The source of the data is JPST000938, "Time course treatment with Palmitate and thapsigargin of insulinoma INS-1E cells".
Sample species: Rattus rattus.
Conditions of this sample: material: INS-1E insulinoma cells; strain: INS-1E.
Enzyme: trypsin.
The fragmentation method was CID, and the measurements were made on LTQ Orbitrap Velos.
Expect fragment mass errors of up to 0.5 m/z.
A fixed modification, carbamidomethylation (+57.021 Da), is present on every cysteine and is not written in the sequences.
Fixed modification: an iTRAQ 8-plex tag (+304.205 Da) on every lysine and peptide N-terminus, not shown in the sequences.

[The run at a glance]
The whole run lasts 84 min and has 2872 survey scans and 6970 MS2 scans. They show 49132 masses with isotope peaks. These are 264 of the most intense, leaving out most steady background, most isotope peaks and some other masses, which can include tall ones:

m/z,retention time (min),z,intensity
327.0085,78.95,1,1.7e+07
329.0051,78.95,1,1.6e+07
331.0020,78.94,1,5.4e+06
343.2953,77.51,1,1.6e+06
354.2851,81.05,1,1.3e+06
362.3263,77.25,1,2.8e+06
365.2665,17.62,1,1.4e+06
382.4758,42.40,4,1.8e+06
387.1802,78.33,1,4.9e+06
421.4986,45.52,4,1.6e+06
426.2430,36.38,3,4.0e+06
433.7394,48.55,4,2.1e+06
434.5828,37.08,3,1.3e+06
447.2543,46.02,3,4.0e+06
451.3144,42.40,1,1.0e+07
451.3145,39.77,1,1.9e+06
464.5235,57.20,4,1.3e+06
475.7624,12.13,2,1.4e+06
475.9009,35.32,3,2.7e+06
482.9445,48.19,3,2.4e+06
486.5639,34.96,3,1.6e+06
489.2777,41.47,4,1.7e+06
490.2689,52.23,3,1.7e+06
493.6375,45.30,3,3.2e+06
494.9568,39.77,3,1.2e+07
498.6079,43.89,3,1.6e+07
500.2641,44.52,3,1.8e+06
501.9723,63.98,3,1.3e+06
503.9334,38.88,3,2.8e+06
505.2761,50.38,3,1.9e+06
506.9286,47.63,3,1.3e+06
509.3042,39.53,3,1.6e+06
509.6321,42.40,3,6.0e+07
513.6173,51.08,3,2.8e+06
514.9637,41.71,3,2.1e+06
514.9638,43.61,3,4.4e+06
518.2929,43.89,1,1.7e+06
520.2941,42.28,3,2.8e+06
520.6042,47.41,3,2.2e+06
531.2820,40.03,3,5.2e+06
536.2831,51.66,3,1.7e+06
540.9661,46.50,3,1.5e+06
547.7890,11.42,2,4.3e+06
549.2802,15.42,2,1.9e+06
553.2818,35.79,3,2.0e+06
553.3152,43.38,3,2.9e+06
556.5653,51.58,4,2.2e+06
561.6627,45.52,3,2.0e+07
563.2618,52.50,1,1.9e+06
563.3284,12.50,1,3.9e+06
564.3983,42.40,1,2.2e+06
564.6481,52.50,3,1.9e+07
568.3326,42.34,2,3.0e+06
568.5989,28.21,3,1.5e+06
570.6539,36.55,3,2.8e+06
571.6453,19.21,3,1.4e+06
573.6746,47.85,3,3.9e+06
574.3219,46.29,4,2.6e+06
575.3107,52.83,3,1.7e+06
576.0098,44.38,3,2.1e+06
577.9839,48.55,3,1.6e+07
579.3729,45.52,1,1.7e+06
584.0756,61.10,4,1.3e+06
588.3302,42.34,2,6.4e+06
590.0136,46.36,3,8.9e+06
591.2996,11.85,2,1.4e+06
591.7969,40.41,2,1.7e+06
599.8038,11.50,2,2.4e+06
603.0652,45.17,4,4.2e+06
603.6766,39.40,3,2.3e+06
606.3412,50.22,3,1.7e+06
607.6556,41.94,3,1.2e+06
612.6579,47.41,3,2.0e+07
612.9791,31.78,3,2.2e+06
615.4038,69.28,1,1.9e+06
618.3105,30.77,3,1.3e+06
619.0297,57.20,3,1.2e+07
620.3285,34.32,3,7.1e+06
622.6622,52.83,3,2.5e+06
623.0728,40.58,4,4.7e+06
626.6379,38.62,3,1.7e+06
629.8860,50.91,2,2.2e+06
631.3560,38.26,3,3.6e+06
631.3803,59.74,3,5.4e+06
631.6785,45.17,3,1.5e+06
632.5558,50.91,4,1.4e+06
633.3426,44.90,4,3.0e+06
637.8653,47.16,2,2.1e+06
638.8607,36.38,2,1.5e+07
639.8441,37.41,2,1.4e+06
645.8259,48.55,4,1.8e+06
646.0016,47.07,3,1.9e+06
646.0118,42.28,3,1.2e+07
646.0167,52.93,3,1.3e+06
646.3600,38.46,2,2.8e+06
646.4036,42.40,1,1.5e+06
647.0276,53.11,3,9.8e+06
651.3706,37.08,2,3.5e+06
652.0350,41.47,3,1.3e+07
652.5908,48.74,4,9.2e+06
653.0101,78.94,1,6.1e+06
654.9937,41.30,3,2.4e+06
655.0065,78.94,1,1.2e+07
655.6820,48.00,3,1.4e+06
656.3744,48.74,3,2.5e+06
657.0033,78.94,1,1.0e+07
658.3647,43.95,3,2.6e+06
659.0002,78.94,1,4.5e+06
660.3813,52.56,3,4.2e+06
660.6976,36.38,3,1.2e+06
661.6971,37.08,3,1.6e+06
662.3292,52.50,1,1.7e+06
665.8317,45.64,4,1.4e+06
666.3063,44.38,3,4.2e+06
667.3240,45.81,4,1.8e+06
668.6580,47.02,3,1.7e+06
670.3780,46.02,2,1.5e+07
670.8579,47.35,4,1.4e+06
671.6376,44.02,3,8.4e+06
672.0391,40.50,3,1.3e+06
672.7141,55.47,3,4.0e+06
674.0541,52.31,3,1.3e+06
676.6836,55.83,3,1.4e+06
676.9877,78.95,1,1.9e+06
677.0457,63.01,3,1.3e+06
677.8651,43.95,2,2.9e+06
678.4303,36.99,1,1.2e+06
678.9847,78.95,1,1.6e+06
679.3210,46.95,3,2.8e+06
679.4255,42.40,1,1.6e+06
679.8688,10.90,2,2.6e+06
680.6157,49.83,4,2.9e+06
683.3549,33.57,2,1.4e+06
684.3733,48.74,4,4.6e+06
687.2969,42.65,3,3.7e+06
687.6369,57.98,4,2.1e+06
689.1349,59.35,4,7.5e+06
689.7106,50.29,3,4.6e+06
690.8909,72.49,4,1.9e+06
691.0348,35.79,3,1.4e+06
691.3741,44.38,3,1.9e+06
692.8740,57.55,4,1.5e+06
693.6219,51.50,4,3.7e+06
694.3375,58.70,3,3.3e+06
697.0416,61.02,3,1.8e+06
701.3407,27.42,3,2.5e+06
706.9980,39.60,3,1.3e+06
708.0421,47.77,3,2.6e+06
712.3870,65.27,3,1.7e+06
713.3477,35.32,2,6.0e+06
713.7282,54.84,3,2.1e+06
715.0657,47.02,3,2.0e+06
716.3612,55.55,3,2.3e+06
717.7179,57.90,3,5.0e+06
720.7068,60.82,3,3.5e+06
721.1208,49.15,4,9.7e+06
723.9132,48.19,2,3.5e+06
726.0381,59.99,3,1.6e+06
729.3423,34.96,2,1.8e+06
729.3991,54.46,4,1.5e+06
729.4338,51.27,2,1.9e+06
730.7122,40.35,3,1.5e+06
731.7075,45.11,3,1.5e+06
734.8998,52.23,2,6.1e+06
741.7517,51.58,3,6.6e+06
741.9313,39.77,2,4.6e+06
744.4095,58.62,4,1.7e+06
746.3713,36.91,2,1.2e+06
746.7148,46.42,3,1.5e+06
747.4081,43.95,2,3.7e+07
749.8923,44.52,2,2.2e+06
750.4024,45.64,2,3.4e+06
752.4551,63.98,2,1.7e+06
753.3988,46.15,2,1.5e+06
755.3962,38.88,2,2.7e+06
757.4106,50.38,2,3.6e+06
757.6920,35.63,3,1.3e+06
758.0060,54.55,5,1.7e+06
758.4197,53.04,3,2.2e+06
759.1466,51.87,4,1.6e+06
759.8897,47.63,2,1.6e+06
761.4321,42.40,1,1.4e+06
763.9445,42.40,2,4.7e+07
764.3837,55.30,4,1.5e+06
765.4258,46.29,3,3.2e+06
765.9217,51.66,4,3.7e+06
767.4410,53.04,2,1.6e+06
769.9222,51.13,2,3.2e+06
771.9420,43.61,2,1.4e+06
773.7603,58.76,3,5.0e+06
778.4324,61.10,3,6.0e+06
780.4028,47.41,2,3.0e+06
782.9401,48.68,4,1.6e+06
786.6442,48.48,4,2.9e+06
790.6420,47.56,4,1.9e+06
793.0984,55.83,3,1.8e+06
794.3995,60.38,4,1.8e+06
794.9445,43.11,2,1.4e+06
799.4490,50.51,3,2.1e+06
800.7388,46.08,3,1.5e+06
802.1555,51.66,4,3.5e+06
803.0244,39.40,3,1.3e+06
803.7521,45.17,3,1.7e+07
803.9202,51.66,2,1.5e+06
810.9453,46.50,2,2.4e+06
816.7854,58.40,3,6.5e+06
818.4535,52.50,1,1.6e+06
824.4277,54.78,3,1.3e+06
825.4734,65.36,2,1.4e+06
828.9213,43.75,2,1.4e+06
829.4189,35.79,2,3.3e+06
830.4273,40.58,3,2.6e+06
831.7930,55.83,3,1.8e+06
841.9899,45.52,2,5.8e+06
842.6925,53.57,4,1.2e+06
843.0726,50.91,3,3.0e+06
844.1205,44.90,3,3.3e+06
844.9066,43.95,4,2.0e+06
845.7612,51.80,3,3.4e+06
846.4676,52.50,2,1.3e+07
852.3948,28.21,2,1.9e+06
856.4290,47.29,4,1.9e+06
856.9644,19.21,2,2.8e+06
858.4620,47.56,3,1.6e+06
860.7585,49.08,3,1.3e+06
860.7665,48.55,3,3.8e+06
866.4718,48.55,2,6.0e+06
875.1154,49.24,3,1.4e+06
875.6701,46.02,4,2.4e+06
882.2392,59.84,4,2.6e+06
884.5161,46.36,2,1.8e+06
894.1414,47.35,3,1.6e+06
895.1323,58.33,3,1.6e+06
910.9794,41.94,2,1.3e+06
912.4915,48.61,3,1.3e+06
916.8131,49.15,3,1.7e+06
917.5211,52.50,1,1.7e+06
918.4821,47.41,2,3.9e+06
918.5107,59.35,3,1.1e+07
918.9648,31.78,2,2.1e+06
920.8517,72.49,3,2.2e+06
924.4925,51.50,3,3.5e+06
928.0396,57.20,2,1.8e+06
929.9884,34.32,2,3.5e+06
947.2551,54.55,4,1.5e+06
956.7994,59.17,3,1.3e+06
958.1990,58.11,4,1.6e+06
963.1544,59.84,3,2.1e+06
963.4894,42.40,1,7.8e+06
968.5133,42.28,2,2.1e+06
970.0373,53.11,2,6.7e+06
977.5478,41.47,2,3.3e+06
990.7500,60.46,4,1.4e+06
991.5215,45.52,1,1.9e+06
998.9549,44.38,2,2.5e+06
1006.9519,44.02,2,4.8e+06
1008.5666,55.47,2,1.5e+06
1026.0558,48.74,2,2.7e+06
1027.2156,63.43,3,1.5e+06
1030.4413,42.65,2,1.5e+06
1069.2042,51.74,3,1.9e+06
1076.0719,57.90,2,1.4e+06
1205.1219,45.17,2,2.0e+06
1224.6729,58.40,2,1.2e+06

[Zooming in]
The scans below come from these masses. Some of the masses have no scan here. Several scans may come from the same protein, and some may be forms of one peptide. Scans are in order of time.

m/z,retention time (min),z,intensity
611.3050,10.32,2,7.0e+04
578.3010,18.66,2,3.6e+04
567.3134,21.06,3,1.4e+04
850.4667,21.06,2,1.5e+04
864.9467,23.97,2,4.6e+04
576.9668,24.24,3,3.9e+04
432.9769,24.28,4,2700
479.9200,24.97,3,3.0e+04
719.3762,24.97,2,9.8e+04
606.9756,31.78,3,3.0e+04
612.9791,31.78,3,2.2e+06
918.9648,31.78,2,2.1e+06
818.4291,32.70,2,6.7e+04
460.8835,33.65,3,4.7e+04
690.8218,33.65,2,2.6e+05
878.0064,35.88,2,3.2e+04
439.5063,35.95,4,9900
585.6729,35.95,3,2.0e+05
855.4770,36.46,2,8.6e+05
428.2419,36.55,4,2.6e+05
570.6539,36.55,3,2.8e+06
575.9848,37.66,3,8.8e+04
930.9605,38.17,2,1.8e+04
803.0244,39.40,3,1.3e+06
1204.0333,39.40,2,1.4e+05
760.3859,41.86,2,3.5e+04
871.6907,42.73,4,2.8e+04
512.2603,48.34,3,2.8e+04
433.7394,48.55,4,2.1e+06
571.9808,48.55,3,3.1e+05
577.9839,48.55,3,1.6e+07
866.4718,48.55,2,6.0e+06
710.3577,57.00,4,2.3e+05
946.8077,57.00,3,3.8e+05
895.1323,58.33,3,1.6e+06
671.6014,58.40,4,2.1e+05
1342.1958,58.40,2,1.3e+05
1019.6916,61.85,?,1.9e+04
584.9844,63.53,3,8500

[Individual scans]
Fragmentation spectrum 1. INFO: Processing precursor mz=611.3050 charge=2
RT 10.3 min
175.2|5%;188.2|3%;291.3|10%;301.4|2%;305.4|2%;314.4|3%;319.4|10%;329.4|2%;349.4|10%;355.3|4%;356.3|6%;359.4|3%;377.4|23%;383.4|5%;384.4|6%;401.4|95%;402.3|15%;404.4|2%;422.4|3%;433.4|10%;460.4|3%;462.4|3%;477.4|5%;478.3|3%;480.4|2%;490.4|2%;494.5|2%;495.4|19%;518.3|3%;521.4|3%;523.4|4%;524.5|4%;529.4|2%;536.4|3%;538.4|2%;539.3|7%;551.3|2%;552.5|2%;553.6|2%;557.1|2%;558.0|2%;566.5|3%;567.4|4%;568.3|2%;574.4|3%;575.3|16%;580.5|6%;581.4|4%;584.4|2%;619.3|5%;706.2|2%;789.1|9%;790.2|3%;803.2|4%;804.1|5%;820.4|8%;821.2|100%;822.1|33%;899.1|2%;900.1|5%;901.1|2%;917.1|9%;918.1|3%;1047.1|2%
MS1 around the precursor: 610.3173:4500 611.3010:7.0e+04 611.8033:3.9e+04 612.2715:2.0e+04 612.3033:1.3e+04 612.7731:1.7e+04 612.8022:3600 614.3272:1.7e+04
Sequences that fit: {"QGESDPER": 0.99}
Protein: Cullin-3 (Cul3, B5DF89, Rattus norvegicus)
Fragment matches: 175.2 is y1, 401.4 is y3, 402.3 is y3 isotope, 433.4 is b1, 462.4 is a2, 490.4 is b2, 619.3 is b3, 706.2 is b4, 789.1 is y7, 790.2 is y7 isotope, 821.2 is b5, 822.1 is b5 isotope

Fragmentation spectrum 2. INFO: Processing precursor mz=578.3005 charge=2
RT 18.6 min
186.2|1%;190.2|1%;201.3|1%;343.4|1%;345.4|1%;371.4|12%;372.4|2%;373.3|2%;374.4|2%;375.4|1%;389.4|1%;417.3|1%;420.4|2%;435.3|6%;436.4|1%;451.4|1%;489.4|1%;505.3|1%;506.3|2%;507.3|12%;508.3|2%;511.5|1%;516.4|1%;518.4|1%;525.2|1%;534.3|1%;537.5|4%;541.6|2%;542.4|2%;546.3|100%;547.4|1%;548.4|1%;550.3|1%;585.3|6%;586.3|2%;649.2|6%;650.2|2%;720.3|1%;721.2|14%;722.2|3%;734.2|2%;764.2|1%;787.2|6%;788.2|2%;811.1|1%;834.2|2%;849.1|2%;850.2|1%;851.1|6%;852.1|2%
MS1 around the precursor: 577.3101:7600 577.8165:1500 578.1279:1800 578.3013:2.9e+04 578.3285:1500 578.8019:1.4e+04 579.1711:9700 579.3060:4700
Sequences that fit: {"SDVDLM[Oxidation]R": 0.80}
Protein: IQ motif containing E (Iqce, A0ABK0M2F5, Rattus norvegicus), if the peptide is right
Fragment matches: 435.3 is y3, 436.4 is y3 isotope, 507.3 is b2, 508.3 is b2 isotope, 649.2 is y5, 650.2 is y5 isotope, 721.2 is b4, 722.2 is b4 isotope

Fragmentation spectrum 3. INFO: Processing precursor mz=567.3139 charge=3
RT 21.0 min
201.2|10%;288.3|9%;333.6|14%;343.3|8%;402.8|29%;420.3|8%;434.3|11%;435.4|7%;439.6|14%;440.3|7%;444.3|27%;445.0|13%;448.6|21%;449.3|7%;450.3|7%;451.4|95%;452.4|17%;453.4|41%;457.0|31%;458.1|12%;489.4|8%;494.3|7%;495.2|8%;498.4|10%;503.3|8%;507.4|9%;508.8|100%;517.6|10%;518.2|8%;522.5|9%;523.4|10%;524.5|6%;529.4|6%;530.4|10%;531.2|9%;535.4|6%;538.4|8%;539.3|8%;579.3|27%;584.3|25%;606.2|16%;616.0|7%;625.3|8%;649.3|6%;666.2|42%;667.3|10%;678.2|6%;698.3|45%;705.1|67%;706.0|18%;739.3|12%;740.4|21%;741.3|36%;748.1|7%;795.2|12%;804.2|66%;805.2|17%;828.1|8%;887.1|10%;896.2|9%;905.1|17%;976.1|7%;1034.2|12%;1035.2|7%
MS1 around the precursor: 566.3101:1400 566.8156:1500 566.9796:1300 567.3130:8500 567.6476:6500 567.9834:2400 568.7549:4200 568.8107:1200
Sequences that fit: {"DGEVVTESQK": 0.99}
Protein: a variant or close relative of Peripherin (Prph, P21807, Rattus norvegicus)
Fragment matches: 333.6 is y3(2+), 402.8 is b5(2+), 444.3 is b6-H2O(2+), 448.6 is y5(2+), 451.4 is y1, 452.4 is y1 isotope, 453.4 is b6(2+), 498.4 is y6(2+), 508.8 is b7-H2O(2+), 517.6 is b7(2+), 579.3 is y2, 606.2 is b3, 625.3 is b9(2+), 649.3 is y3-NH3, 666.2 is y3, 667.3 is y3 isotope, 705.1 is b4, 706.0 is b4 isotope, 795.2 is y4, 804.2 is b5, 805.2 is b5 isotope, 896.2 is y5, 905.1 is b6, 1034.2 is b7, 1035.2 is b7 isotope

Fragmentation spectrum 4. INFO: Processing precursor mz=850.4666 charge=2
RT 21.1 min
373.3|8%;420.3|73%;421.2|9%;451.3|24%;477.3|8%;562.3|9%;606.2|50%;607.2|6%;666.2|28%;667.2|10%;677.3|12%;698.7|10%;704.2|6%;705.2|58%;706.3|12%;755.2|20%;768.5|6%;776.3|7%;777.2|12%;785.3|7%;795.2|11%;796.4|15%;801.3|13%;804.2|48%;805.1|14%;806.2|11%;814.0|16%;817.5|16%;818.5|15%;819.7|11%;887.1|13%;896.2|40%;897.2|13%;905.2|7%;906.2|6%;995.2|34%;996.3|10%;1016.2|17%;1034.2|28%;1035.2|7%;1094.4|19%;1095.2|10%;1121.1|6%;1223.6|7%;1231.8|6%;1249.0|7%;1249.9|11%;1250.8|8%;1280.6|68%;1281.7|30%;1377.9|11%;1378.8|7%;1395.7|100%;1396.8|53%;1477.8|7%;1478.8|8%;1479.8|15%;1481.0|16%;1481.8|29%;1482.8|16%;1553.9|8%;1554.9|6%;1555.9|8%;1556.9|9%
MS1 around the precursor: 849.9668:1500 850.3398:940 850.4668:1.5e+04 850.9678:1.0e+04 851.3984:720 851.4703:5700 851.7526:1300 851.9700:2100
The same neutral mass as scan 3, in a different charge state and at about the same time. Recurring here: scan 3's b4, b5, b6, b7, y1, y3, y4 and y5.
Sequences that fit: {"DGEVVTESQK": 0.99}
Protein: a variant or close relative of Peripherin (Prph, P21807, Rattus norvegicus)
Fragment matches: 420.3 is b1, 421.2 is b1 isotope, 451.3 is y1, 477.3 is b2, 562.3 is y2-NH3, 606.2 is b3, 607.2 is b3 isotope, 666.2 is y3, 667.2 is y3 isotope, 677.3 is a4, 705.2 is b4, 706.3 is b4 isotope, 776.3 is a5, 777.2 is y4-H2O, 795.2 is y4, 804.2 is b5, 805.1 is b5 isotope, 896.2 is y5, 897.2 is y5 isotope, 905.2 is b6, 995.2 is y6, 996.3 is y6 isotope, 1034.2 is b7, 1035.2 is b7 isotope, 1094.4 is y7, 1095.2 is y7 isotope, 1223.6 is y8, 1280.6 is y9, 1281.7 is y9 isotope

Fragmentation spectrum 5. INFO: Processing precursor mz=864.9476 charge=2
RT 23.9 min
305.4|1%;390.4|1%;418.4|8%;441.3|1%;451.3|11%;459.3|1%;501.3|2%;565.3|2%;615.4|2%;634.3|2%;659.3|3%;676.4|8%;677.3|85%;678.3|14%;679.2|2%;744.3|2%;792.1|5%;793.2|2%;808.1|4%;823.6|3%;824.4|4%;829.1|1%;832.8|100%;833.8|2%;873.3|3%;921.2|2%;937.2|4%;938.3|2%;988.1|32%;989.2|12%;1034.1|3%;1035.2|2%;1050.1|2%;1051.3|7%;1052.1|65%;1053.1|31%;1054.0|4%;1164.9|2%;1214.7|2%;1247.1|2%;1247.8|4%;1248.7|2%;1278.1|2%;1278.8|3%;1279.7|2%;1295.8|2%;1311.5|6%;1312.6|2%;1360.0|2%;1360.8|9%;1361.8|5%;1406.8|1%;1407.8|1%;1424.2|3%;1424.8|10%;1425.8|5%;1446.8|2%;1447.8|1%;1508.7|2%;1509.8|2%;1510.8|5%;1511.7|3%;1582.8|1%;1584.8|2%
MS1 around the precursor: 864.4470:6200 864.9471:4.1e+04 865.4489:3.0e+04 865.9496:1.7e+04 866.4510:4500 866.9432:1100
Sequences that fit: {"IM[Oxidation]NEEDPEK": 0.99}
Protein: PAT complex subunit CCDC47 (Ccdc47, Q5U2X6, Rattus norvegicus)
Fragment matches: 418.4 is b1, 451.3 is y1, 565.3 is b2, 659.3 is y3-H2O, 677.3 is y3, 678.3 is y3 isotope, 808.1 is b4, 937.2 is b5, 938.3 is b5 isotope, 1052.1 is b6, 1053.1 is b6 isotope, 1311.5 is y8, 1312.6 is y8 isotope

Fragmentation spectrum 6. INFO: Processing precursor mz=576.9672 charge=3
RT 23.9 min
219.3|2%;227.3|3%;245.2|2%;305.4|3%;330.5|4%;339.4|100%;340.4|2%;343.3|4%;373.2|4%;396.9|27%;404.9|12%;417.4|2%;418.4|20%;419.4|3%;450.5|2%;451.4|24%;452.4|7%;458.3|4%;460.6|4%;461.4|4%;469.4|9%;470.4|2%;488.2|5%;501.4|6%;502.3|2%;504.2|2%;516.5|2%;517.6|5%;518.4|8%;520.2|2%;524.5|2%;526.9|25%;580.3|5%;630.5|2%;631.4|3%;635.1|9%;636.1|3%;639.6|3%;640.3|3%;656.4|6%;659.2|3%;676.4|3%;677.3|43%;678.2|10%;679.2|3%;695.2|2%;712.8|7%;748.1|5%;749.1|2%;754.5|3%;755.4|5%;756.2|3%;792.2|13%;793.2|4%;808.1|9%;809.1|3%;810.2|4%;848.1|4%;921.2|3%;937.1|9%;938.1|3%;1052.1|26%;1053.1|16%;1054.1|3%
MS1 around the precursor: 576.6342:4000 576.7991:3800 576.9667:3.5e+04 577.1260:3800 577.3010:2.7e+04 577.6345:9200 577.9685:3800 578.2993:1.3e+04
The same neutral mass as scan 5, in a different charge state and at about the same time. The peaks in common include scan 5's b4, b5, b6, y1 and y3.
Sequences that fit: {"IM[Oxidation]NEEDPEK": 0.99}
Protein: PAT complex subunit CCDC47 (Ccdc47, Q5U2X6, Rattus norvegicus)
Fragment matches: 339.4 is y3(2+), 396.9 is y4(2+), 404.9 is b4(2+), 451.4 is y1, 452.4 is y1 isotope, 469.4 is b5(2+), 526.9 is b6(2+), 580.3 is y2, 639.6 is b8(2+), 656.4 is y8(2+), 659.2 is y3-H2O, 677.3 is y3, 678.2 is y3 isotope, 792.2 is y4, 793.2 is y4 isotope, 808.1 is b4, 809.1 is b4 isotope, 937.1 is b5, 938.1 is b5 isotope, 1052.1 is b6, 1053.1 is b6 isotope

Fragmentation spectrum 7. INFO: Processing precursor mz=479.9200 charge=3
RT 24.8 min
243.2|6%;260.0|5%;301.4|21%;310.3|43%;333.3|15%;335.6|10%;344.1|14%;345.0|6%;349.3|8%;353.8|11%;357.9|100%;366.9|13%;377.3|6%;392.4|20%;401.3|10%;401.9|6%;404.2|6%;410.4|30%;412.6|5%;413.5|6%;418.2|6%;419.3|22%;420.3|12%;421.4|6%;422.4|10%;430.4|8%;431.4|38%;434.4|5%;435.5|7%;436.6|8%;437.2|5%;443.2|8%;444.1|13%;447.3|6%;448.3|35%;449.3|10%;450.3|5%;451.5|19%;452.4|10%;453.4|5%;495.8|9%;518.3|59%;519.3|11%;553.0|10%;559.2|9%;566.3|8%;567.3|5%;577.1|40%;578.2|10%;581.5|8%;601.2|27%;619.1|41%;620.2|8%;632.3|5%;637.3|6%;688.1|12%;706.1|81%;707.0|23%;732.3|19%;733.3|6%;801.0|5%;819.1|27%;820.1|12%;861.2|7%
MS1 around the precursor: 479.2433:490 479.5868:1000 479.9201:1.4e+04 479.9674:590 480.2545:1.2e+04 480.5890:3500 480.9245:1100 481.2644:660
Sequences that fit: {"NVTLEEDGTR": 0.99}
Protein: Neuralized-like protein 4 (Neurl4, D4A198, Rattus norvegicus)
Fragment matches: 310.3 is b3(2+), 333.3 is y3, 353.8 is y6(2+), 410.4 is y7(2+), 419.3 is b1, 431.4 is b5(2+), 448.3 is y4, 449.3 is y4 isotope, 495.8 is b6(2+), 518.3 is b2, 519.3 is b2 isotope, 553.0 is b7(2+), 577.1 is y5, 578.2 is y5 isotope, 601.2 is b3-H2O, 619.1 is b3, 620.2 is b3 isotope, 632.3 is b9(2+), 706.1 is y6, 707.0 is y6 isotope, 732.3 is b4, 733.3 is b4 isotope, 819.1 is y7, 820.1 is y7 isotope

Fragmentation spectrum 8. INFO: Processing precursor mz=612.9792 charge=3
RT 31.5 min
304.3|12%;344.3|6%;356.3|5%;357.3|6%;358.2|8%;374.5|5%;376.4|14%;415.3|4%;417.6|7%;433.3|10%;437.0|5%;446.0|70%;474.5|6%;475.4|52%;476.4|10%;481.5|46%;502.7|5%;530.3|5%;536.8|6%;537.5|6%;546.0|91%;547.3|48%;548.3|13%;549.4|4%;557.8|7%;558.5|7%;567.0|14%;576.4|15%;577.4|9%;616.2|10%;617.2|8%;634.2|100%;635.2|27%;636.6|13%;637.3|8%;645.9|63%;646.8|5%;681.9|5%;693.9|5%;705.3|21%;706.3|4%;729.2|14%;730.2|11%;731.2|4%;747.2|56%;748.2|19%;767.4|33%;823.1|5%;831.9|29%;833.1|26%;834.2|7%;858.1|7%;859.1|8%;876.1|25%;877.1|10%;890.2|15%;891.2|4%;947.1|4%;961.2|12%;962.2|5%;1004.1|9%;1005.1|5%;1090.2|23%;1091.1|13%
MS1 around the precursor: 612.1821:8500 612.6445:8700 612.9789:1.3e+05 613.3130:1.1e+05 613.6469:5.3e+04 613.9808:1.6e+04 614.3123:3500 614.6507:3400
Sequences that fit: {"AVTEQGAELSNEER": 0.99}
Protein: 14-3-3 protein theta (Ywhaq, P68255, Rattus norvegicus)
Fragment matches: 475.4 is b2, 476.4 is b2 isotope, 481.5 is b7(2+), 502.7 is y9(2+), 536.8 is b8-H2O(2+), 546.0 is b8(2+), 547.3 is y4, 567.0 is y10(2+), 576.4 is b3, 634.2 is y5, 635.2 is y5 isotope, 645.9 is b10(2+), 681.9 is y12(2+), 705.3 is b4, 706.3 is b4 isotope, 729.2 is y6-H2O, 747.2 is y6, 748.2 is y6 isotope, 767.4 is b12(2+), 831.9 is b13(2+), 876.1 is y7, 877.1 is y7 isotope, 890.2 is b6, 891.2 is b6 isotope, 961.2 is b7, 962.2 is b7 isotope

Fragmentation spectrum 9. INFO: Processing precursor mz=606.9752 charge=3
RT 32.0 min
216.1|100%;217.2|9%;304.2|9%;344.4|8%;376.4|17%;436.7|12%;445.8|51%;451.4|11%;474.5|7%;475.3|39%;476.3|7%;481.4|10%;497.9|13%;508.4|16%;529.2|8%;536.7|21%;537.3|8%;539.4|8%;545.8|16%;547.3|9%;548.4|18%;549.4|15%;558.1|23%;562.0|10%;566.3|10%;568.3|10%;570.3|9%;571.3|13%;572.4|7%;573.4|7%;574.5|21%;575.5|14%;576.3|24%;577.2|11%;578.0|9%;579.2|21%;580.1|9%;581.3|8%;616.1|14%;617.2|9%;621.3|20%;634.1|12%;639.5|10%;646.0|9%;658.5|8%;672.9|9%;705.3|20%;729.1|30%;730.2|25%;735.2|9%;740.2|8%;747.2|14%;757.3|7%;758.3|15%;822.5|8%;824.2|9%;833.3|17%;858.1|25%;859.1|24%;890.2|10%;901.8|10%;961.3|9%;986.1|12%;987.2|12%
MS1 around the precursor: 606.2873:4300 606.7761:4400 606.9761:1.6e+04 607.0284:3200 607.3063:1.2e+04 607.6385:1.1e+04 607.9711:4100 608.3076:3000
Sequences that fit: no reliable match

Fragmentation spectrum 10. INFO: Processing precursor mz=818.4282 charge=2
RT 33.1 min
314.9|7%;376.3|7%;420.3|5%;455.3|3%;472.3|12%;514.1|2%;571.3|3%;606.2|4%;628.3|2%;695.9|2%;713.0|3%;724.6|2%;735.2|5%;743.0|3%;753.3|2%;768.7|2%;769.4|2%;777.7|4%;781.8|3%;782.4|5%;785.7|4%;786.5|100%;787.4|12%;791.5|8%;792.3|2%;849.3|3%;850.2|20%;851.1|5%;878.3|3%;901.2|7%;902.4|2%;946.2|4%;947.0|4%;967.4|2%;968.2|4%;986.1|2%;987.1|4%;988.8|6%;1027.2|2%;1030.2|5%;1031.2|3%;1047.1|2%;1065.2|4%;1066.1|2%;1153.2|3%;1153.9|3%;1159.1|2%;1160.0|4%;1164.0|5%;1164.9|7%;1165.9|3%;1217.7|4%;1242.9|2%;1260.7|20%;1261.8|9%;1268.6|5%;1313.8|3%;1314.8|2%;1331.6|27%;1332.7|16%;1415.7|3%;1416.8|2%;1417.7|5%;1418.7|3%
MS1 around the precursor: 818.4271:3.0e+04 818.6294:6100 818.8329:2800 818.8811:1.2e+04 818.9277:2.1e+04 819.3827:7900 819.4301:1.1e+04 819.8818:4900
Sequences that fit: {"ATEEDSQVPSIR": 0.99}
Protein: Polypeptide N-acetylgalactosaminyltransferase 1 (Galnt1, Q10473, Rattus norvegicus)
Fragment matches: 376.3 is b1, 455.3 is y4-NH3, 472.3 is y4, 571.3 is y5, 606.2 is b3, 735.2 is b4, 769.4 is y7-NH3, 786.5 is y7, 787.4 is y7 isotope, 850.2 is b5, 851.1 is b5 isotope, 1260.7 is y11, 1261.8 is y11 isotope, 1331.6 is b10-NH3, 1332.7 is b10-NH3 isotope

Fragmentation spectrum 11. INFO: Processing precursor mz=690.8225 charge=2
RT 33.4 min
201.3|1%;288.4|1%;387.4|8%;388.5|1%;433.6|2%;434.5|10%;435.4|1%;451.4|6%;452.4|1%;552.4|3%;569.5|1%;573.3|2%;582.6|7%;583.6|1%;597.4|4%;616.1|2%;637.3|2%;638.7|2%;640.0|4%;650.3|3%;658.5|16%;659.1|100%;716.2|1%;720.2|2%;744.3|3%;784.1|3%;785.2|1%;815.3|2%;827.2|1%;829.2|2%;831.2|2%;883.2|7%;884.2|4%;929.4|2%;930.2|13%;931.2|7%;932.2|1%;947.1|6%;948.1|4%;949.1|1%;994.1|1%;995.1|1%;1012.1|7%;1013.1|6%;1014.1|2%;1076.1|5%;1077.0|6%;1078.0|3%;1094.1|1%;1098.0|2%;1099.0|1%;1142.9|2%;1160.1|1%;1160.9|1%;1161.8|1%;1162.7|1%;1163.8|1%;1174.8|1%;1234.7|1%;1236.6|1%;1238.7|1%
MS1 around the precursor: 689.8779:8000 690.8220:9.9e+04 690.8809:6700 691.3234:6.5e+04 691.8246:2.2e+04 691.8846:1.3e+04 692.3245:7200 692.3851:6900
Sequences that fit: {"EYFADM[Oxidation]ER": 0.99}
Protein: DNA topoisomerase 2 (Top2b, A0A8I5Y7L4, Rattus norvegicus)
Fragment matches: 434.5 is b1, 435.4 is b1 isotope, 597.4 is b2, 744.3 is b3, 784.1 is y6, 785.2 is y6 isotope, 930.2 is b5 or y7-NH3, 947.1 is y7, 948.1 is y7 isotope

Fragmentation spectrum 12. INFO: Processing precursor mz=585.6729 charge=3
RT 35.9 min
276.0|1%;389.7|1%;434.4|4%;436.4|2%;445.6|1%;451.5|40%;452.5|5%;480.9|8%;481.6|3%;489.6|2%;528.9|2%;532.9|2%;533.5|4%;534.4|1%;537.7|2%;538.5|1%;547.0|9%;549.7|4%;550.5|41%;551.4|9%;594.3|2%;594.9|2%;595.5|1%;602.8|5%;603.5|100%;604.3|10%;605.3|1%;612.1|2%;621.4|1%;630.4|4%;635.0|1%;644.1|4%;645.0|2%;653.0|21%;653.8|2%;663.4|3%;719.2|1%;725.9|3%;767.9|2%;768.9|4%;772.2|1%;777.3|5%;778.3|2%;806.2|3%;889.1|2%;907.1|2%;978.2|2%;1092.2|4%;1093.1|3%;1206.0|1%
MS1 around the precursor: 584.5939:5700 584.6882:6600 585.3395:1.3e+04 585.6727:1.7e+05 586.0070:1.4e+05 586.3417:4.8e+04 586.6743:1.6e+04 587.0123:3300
Sequences that fit: {"EVAN[Deamidated]STANLVK": 0.95}
Protein: Talin 1 (Tln1, G3V852, Rattus norvegicus)
Fragment matches: 451.5 is y1, 452.5 is y1 isotope, 480.9 is b7-H2O(2+), 547.0 is b8(2+), 550.5 is y2, 551.4 is y2 isotope, 602.8 is y9-H2O(2+), 603.5 is b9(2+), 612.1 is y9(2+), 653.0 is b10(2+), 663.4 is y3, 777.3 is y4, 778.3 is y4 isotope, 806.2 is b5

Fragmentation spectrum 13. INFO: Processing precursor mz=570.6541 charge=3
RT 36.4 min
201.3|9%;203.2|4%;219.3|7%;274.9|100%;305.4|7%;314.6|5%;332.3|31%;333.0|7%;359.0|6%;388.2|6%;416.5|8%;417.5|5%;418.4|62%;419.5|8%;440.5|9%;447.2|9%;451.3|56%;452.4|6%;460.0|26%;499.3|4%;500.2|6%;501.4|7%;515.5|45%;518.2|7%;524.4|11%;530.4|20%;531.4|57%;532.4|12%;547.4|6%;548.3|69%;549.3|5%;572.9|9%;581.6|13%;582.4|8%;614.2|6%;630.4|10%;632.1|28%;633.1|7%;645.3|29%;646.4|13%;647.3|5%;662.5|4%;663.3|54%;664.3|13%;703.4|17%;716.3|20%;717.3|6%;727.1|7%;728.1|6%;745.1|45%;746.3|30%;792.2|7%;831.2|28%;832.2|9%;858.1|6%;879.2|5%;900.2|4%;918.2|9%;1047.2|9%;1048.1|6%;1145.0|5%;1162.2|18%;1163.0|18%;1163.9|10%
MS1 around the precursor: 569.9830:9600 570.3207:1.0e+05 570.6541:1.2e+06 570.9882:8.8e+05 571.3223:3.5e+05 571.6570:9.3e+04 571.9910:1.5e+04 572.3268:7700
Sequences that fit: {"IINADSEDPK": 0.99}
Protein: 26S proteasome regulatory subunit 7 (Psmc2, Q63347, Rattus norvegicus)
Fragment matches: 274.9 is y2(2+), 332.3 is y3(2+), 416.5 is b5(2+), 418.4 is b1, 419.5 is b1 isotope, 440.5 is y5(2+), 451.3 is y1, 452.4 is y1 isotope, 460.0 is b6(2+), 515.5 is b7-H2O(2+), 524.4 is b7(2+) or y7-H2O(2+), 530.4 is y2-H2O, 531.4 is b2, 532.4 is b2 isotope, 548.3 is y2, 549.3 is y2 isotope, 572.9 is b8-H2O(2+), 630.4 is b9(2+), 645.3 is b3, 646.4 is b3 isotope, 663.3 is y3, 664.3 is y3 isotope, 716.3 is b4, 717.3 is b4 isotope, 831.2 is b5, 832.2 is b5 isotope

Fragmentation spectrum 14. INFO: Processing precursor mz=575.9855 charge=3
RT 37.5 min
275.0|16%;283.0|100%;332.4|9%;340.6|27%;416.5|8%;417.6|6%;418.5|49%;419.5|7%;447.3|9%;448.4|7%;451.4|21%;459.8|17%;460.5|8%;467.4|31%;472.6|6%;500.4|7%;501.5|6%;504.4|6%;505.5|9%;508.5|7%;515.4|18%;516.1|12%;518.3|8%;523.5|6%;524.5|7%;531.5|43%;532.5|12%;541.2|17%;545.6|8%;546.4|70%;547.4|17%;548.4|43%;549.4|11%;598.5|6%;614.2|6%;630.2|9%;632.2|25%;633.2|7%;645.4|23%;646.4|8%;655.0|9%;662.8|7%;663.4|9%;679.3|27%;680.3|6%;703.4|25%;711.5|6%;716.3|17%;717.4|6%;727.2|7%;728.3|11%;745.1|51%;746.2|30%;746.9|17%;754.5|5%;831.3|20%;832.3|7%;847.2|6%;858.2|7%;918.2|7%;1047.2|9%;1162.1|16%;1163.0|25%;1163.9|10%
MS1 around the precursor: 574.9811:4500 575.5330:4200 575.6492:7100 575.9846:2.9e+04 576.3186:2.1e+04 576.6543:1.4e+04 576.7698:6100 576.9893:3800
Relative to scan 13, this peptide measures about 15.99 Da heavier. Shared peaks include that scan's b1, b2, b3, b4, b5, b6(2+) and y1. Shifted by that mass, divided by the ion's charge: that scan's y2(2+) to 283.0, y3 to 679.3.
Sequences that fit: {"IINADSEDP[Oxidation]K": 0.65}
Protein: 26S proteasome regulatory subunit 7 (Psmc2, Q63347, Rattus norvegicus), if the peptide is right
Fragment matches: 283.0 is y2(2+), 418.5 is b1, 419.5 is b1 isotope, 451.4 is y1, 459.8 is b6(2+), 515.4 is b7-H2O(2+), 524.5 is b7(2+), 531.5 is b2, 532.5 is b2 isotope, 541.2 is y7(2+), 546.4 is y2-H2O, 547.4 is y2-H2O isotope, 598.5 is y8(2+), 645.4 is b3, 646.4 is b3 isotope, 655.0 is y9(2+), 679.3 is y3, 680.3 is y3 isotope, 716.3 is b4, 717.4 is b4 isotope, 831.3 is b5, 832.3 is b5 isotope

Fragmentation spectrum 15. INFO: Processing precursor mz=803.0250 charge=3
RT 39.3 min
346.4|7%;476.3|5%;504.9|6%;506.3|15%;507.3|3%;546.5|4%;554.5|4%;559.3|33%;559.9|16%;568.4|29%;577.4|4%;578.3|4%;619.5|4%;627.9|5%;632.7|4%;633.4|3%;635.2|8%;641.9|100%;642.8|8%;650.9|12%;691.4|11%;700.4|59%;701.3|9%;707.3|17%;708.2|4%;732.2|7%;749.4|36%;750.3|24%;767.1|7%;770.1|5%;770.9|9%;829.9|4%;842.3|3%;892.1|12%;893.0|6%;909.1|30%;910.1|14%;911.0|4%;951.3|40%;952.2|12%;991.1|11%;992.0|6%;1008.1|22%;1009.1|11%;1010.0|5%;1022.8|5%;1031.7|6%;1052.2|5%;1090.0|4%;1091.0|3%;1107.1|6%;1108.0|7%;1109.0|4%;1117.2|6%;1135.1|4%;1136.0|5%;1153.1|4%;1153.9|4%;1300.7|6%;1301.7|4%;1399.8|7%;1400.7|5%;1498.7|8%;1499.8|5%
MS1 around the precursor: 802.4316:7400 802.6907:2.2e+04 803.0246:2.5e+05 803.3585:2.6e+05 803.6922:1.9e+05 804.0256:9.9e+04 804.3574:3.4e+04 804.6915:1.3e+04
Sequences that fit: {"SADEPM[Oxidation]TTFVVCNECGNR": 0.99}
Protein: Transcription elongation factor A protein 1 (Tcea1, Q4KLL0, Rattus norvegicus)
Fragment matches: 504.9 is y8(2+), 506.3 is y4, 507.3 is y4 isotope, 554.5 is y9(2+), 578.3 is b3, 627.9 is y10(2+), 635.2 is y5, 641.9 is b9-H2O(2+), 650.9 is b9(2+), 691.4 is b10-H2O(2+), 700.4 is b10(2+), 707.3 is b4, 708.2 is b4 isotope, 732.2 is y6-NH3, 749.4 is y6, 829.9 is b12(2+), 909.1 is y7, 910.1 is y7 isotope, 951.3 is b6 or b14(2+), 1008.1 is y8 or y17(2+), 1108.0 is b17-H2O(2+), 1117.2 is b17(2+), 1300.7 is b9, 1301.7 is b9 isotope, 1399.8 is b10, 1400.7 is b10 isotope, 1498.7 is b11, 1499.8 is b11 isotope

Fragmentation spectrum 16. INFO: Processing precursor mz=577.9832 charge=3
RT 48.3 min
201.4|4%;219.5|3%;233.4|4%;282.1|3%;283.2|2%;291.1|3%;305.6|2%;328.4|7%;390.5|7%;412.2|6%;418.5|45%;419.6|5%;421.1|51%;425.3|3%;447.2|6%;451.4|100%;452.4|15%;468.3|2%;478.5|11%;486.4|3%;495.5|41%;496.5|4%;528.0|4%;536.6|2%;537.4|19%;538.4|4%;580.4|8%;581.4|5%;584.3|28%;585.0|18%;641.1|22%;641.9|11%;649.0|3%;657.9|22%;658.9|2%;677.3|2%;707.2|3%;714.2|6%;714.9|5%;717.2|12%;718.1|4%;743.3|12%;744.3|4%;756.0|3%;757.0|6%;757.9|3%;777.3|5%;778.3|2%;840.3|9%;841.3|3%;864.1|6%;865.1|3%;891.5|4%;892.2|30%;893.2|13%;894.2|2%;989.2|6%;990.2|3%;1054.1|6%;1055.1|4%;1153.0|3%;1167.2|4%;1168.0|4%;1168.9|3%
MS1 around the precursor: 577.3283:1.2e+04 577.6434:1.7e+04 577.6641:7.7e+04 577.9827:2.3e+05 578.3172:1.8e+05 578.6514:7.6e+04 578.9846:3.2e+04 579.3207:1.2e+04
Sequences that fit: {"LFPDDPYEK": 0.99}
Protein: Glutathione S-transferase omega-1 (Gsto1, Q9Z339, Rattus norvegicus)
Fragment matches: 418.5 is b1, 419.6 is b1 isotope, 421.1 is y4(2+), 451.4 is y1, 452.4 is y1 isotope, 478.5 is y5(2+), 495.5 is b6(2+), 537.4 is a2, 580.4 is y2, 584.3 is y7(2+), 641.1 is b8(2+), 657.9 is y8(2+), 743.3 is y3, 744.3 is y3 isotope, 777.3 is b4, 778.3 is b4 isotope, 840.3 is y4, 841.3 is y4 isotope, 892.2 is b5, 893.2 is b5 isotope

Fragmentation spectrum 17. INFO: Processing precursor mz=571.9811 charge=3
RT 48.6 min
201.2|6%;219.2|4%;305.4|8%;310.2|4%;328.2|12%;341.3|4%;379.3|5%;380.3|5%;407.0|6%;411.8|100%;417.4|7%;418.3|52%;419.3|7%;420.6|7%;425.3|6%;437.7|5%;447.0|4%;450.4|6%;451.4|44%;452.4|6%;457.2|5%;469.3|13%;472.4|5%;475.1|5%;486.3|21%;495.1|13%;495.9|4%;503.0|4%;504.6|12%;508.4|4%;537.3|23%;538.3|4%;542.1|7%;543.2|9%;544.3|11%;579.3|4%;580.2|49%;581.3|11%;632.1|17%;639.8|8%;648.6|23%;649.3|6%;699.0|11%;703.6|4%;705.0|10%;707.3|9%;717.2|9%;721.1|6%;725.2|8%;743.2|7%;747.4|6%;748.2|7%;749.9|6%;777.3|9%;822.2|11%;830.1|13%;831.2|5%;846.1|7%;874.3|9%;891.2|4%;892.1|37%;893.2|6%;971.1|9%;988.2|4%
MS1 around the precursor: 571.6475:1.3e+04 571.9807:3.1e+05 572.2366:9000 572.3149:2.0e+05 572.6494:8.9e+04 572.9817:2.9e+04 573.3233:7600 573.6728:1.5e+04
Sequences that fit: {"LFPDDPYE[Dehydrated]K": 0.45, "LFPDD[Dehydrated]PYEK": 0.25}
Same sequence; the site is what is uncertain.
Protein: Glutathione S-transferase omega-1 (Gsto1, Q9Z339, Rattus norvegicus), if the peptide is right
Fragment matches for the first candidate: 411.8 is y4(2+), 418.3 is b1, 419.3 is b1 isotope, 451.4 is y1, 452.4 is y1 isotope, 469.3 is y5(2+), 486.3 is b6-H2O(2+), 495.1 is b6(2+), 537.3 is a2, 544.3 is y2-H2O, 632.1 is b8(2+), 648.6 is y8(2+), 707.3 is y3-H2O, 725.2 is y3, 777.3 is b4, 822.2 is y4, 892.1 is b5, 893.2 is b5 isotope

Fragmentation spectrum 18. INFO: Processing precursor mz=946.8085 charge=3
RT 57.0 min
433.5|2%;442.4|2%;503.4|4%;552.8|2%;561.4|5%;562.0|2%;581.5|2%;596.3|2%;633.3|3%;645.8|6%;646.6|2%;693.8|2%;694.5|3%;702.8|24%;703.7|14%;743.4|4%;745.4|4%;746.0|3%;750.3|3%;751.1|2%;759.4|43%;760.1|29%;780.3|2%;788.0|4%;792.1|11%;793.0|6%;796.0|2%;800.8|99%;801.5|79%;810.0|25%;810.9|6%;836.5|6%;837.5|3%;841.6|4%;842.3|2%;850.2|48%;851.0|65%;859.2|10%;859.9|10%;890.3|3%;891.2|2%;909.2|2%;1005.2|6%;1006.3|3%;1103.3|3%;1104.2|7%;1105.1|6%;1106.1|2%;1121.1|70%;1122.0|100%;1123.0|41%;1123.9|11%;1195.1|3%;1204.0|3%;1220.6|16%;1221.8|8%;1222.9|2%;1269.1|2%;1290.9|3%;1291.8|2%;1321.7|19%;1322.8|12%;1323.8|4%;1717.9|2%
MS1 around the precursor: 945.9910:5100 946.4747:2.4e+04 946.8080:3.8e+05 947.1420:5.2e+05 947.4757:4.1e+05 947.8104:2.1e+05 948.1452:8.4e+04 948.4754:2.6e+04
Sequences that fit: {"HSTIFDVGENLTVPDEFTVEER": 0.99}
Protein: Mitochondrial adenyl nucleotide antiporter SLC25A25 (Slc25a25, Q8K3P6, Rattus norvegicus)
Fragment matches: 503.4 is b6(2+), 552.8 is b7(2+), 561.4 is y9(2+), 633.3 is y5, 645.8 is b9(2+), 702.8 is b10(2+), 743.4 is b4, 750.3 is b11-H2O(2+), 759.4 is b11(2+), 780.3 is y6, 800.8 is b12-H2O(2+), 810.0 is b12(2+), 850.2 is b13-H2O(2+), 859.9 is b13(2+), 890.3 is b5, 891.2 is b5 isotope, 909.2 is y7, 1005.2 is b6, 1121.1 is y9, 1220.6 is y10, 1221.8 is y10 isotope, 1321.7 is y11, 1322.8 is y11 isotope, 1717.9 is b13

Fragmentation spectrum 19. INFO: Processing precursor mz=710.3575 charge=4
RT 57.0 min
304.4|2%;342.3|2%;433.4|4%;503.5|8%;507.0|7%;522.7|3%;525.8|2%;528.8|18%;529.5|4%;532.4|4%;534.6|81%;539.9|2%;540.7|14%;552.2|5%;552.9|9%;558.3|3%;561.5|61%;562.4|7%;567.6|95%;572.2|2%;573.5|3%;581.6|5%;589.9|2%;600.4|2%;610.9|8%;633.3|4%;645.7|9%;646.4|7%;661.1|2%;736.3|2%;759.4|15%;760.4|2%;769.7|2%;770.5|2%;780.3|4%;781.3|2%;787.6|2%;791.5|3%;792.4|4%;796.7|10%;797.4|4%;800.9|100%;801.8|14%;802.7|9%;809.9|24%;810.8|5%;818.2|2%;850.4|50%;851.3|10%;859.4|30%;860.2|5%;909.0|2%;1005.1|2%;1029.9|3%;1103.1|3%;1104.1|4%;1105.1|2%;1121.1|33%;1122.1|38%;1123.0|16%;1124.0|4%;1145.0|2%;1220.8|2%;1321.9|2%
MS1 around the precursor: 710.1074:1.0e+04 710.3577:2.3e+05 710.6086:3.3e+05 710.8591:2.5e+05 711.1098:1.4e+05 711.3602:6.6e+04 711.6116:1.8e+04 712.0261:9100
Same neutral mass as scan 18, in a different charge state and at about the same time. Recurring here: that scan's b6(2+), b7(2+), b9(2+), b11(2+), b12(2+), y5, y6 and y9(2+).
Sequences that fit: {"HSTIFDVGENLTVPDEFTVEER": 0.99}
Protein: Mitochondrial adenyl nucleotide antiporter SLC25A25 (Slc25a25, Q8K3P6, Rattus norvegicus)
Fragment matches: 433.4 is y3, 503.5 is b6(2+), 529.5 is b2, 532.4 is y4, 552.9 is b7(2+), 561.5 is y9(2+), 581.6 is b8(2+), 610.9 is y10(2+), 633.3 is y5, 645.7 is b9(2+), 759.4 is b11(2+), 780.3 is y6, 781.3 is y6 isotope, 800.9 is b12-H2O(2+), 809.9 is b12(2+), 850.4 is b13-H2O(2+), 1029.9 is b16(2+)

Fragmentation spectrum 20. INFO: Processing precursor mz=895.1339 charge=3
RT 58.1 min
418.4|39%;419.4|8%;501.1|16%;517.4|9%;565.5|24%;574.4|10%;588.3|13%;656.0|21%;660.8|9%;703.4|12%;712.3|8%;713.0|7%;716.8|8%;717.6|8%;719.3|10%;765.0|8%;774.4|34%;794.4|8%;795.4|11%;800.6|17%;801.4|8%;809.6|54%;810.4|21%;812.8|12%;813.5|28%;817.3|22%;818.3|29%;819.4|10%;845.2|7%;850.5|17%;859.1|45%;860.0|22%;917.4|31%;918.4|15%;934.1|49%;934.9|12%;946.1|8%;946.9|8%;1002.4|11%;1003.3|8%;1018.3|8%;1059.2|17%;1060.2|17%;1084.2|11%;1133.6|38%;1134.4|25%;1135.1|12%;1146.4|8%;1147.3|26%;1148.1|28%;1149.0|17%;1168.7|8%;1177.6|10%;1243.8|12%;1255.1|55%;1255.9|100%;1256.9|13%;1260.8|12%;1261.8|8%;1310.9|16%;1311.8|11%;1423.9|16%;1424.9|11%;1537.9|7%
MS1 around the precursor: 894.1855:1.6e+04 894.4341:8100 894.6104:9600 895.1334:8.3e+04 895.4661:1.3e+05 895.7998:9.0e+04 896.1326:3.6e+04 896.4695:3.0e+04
Sequences that fit: {"LTEAVVTEYLNSGNANDAVSGVR": 0.99}
Protein: Eukaryotic translation initiation factor 4 gamma 2 (Eif4g2, A0ABZ3NNC4, Rattus norvegicus)
Fragment matches: 418.4 is y4 or b1, 501.1 is b2-H2O, 588.3 is y6, 703.4 is y7, 712.3 is b10(2+), 719.3 is b4, 812.8 is b12(2+), 817.3 is y8, 818.3 is b5, 819.4 is b5 isotope, 917.4 is b6, 918.4 is b6 isotope, 934.1 is b15(2+), 1002.4 is y10, 1003.3 is y10 isotope, 1018.3 is y20(2+) or b7, 1059.2 is y11, 1084.2 is b18(2+), 1133.6 is y22(2+) or b19(2+), 1146.4 is y12, 1255.1 is b22(2+), 1537.9 is b11

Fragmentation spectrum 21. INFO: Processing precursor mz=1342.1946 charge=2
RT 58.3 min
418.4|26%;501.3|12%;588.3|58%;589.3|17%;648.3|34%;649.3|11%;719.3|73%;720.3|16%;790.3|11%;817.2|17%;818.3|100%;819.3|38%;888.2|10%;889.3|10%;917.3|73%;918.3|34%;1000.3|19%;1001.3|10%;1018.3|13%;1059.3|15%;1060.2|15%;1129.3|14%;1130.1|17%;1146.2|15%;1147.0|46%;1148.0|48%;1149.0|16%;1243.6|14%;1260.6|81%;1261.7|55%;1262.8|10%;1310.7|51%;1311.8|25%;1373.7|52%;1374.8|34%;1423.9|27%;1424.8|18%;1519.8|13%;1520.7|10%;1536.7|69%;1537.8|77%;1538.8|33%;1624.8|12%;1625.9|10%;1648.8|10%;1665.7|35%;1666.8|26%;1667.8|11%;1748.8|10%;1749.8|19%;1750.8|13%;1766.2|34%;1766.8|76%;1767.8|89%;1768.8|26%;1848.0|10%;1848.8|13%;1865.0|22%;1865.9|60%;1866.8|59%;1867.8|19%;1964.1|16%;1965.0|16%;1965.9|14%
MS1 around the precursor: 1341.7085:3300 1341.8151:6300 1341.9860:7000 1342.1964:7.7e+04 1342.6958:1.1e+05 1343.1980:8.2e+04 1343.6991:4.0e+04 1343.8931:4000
The same neutral mass as scan 20, in a different charge state and at about the same time. The peaks in common include scan 20's b4, b5, b6, b11, y6, y8 and y11.
Sequences that fit: {"LTEAVVTEYLNSGNANDAVSGVR": 0.99}
Protein: Eukaryotic translation initiation factor 4 gamma 2 (Eif4g2, A0ABZ3NNC4, Rattus norvegicus)
Fragment matches: 418.4 is b1 or y4, 501.3 is b2-H2O, 588.3 is y6, 589.3 is y6 isotope, 648.3 is b3, 649.3 is b3 isotope, 719.3 is b4, 720.3 is b4 isotope, 817.2 is y8, 818.3 is b5, 819.3 is b5 isotope, 888.2 is y9, 917.3 is b6, 918.3 is b6 isotope, 1018.3 is b7 or y20(2+), 1059.3 is y11, 1243.6 is y13-NH3, 1260.6 is y13, 1261.7 is y13 isotope, 1310.7 is b9, 1311.8 is b9 isotope, 1373.7 is y14, 1374.8 is y14 isotope, 1423.9 is b10, 1424.8 is b10 isotope, 1519.8 is b11-H2O or y15-NH3, 1536.7 is y15, 1537.8 is b11, 1538.8 is b11 isotope, 1624.8 is b12, 1625.9 is b12 isotope, 1648.8 is y16-NH3, 1665.7 is y16, 1666.8 is y16 isotope, 1748.8 is y17-H2O, 1749.8 is y17-NH3, 1750.8 is y17-NH3 isotope, 1766.8 is y17, 1767.8 is y17 isotope, 1848.8 is y18-NH3 or b15-H2O, 1865.9 is y18, 1866.8 is y18 isotope, 1964.1 is b16-NH3

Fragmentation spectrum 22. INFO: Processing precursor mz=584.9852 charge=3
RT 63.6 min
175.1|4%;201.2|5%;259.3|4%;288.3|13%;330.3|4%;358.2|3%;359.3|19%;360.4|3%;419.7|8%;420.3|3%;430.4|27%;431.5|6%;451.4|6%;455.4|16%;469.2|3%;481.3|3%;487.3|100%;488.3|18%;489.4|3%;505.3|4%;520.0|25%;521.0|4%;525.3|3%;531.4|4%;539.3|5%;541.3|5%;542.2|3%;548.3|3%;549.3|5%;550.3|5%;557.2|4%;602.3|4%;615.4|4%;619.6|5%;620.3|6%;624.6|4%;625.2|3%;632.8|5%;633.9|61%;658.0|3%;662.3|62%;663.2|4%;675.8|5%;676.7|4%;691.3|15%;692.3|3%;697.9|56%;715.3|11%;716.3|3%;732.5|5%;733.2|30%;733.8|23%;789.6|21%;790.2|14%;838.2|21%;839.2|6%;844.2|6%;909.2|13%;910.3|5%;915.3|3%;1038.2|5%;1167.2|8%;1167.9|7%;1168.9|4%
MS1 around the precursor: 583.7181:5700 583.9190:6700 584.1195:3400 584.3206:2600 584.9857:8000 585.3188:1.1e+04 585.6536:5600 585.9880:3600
Sequences that fit: {"SLDAFAEEVGAALR": 0.99}
Protein: 18S rRNA aminocarboxypropyltransferase (Tsr3, D4A6X9, Rattus norvegicus)
Fragment matches: 175.1 is y1, 288.3 is y2, 358.2 is y7(2+), 359.3 is y3, 360.4 is y3 isotope, 430.4 is y4, 431.5 is y4 isotope, 455.4 is b6(2+), 469.2 is y5-H2O, 487.3 is y5, 488.3 is y5 isotope, 505.3 is b2, 520.0 is b7(2+), 602.3 is b3-H2O, 620.3 is b3, 633.9 is b9(2+), 662.3 is b10(2+), 691.3 is b4, 692.3 is b4 isotope, 697.9 is b11(2+), 715.3 is y7, 716.3 is y7 isotope, 733.2 is b12(2+), 789.6 is b13(2+), 838.2 is b5, 839.2 is b5 isotope, 844.2 is y8, 909.2 is b6, 910.3 is b6 isotope, 915.3 is y9

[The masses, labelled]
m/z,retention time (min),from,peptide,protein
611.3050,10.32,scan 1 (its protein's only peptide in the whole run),QGESDPER,Cul3 (rests on one peptide)
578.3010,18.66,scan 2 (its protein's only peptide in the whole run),SDVDLM[Oxidation]R (uncertain),"Iqce, if the peptide is right (rests on one peptide)"
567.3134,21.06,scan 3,DGEVVTESQK,a variant or close relative of Prph
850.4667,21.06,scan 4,DGEVVTESQK,a variant or close relative of Prph
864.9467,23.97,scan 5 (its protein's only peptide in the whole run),IM[Oxidation]NEEDPEK,Ccdc47 (rests on one peptide)
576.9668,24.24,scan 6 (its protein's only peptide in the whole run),IM[Oxidation]NEEDPEK,Ccdc47 (rests on one peptide)
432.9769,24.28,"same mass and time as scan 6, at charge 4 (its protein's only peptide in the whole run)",IM[Oxidation]NEEDPEK,Ccdc47 (rests on one peptide)
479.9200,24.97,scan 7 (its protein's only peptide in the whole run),NVTLEEDGTR,Neurl4 (rests on one peptide)
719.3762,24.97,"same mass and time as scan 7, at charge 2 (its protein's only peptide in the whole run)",NVTLEEDGTR,Neurl4 (rests on one peptide)
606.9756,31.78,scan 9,unknown,-
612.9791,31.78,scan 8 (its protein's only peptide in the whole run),AVTEQGAELSNEER,Ywhaq (rests on one peptide)
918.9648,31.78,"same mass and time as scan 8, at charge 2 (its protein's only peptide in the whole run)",AVTEQGAELSNEER,Ywhaq (rests on one peptide)
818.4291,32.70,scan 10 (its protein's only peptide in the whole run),ATEEDSQVPSIR,Galnt1 (rests on one peptide)
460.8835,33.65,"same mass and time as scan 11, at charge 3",EYFADM[Oxidation]ER,Top2b
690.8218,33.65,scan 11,EYFADM[Oxidation]ER,Top2b
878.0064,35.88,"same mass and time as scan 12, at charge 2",EVAN[Deamidated]STANLVK,Tln1
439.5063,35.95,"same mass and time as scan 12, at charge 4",EVAN[Deamidated]STANLVK,Tln1
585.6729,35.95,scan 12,EVAN[Deamidated]STANLVK,Tln1
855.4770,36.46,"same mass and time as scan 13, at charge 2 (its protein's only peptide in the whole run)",IINADSEDPK,Psmc2 (rests on one peptide)
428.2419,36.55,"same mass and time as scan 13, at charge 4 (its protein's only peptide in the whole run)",IINADSEDPK,Psmc2 (rests on one peptide)
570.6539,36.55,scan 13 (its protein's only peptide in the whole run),IINADSEDPK,Psmc2 (rests on one peptide)
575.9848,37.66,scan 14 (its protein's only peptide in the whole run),IINADSEDP[Oxidation]K (uncertain),"Psmc2, if the peptide is right (rests on one peptide)"
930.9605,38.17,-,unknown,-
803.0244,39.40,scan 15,SADEPM[Oxidation]TTFVVCNECGNR,Tcea1
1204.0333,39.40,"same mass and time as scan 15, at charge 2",SADEPM[Oxidation]TTFVVCNECGNR,Tcea1
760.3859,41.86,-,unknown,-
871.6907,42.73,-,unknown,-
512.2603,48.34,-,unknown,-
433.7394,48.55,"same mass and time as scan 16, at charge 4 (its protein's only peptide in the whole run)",LFPDDPYEK,Gsto1 (rests on one peptide)
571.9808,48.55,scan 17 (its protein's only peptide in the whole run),LFPDDPYE[Dehydrated]K (only a guess),"Gsto1, if the peptide is right (rests on one peptide)"
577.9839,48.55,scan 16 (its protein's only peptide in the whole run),LFPDDPYEK,Gsto1 (rests on one peptide)
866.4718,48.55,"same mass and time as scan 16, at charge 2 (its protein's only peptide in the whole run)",LFPDDPYEK,Gsto1 (rests on one peptide)
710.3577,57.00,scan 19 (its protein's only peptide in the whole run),HSTIFDVGENLTVPDEFTVEER,Slc25a25 (rests on one peptide)
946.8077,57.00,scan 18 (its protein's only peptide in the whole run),HSTIFDVGENLTVPDEFTVEER,Slc25a25 (rests on one peptide)
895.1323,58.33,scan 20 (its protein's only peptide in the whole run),LTEAVVTEYLNSGNANDAVSGVR,Eif4g2 (rests on one peptide)
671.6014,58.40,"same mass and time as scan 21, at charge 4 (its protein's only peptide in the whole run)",LTEAVVTEYLNSGNANDAVSGVR,Eif4g2 (rests on one peptide)
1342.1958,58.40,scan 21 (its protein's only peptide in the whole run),LTEAVVTEYLNSGNANDAVSGVR,Eif4g2 (rests on one peptide)
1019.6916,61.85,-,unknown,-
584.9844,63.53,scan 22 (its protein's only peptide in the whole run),SLDAFAEEVGAALR,Tsr3 (rests on one peptide)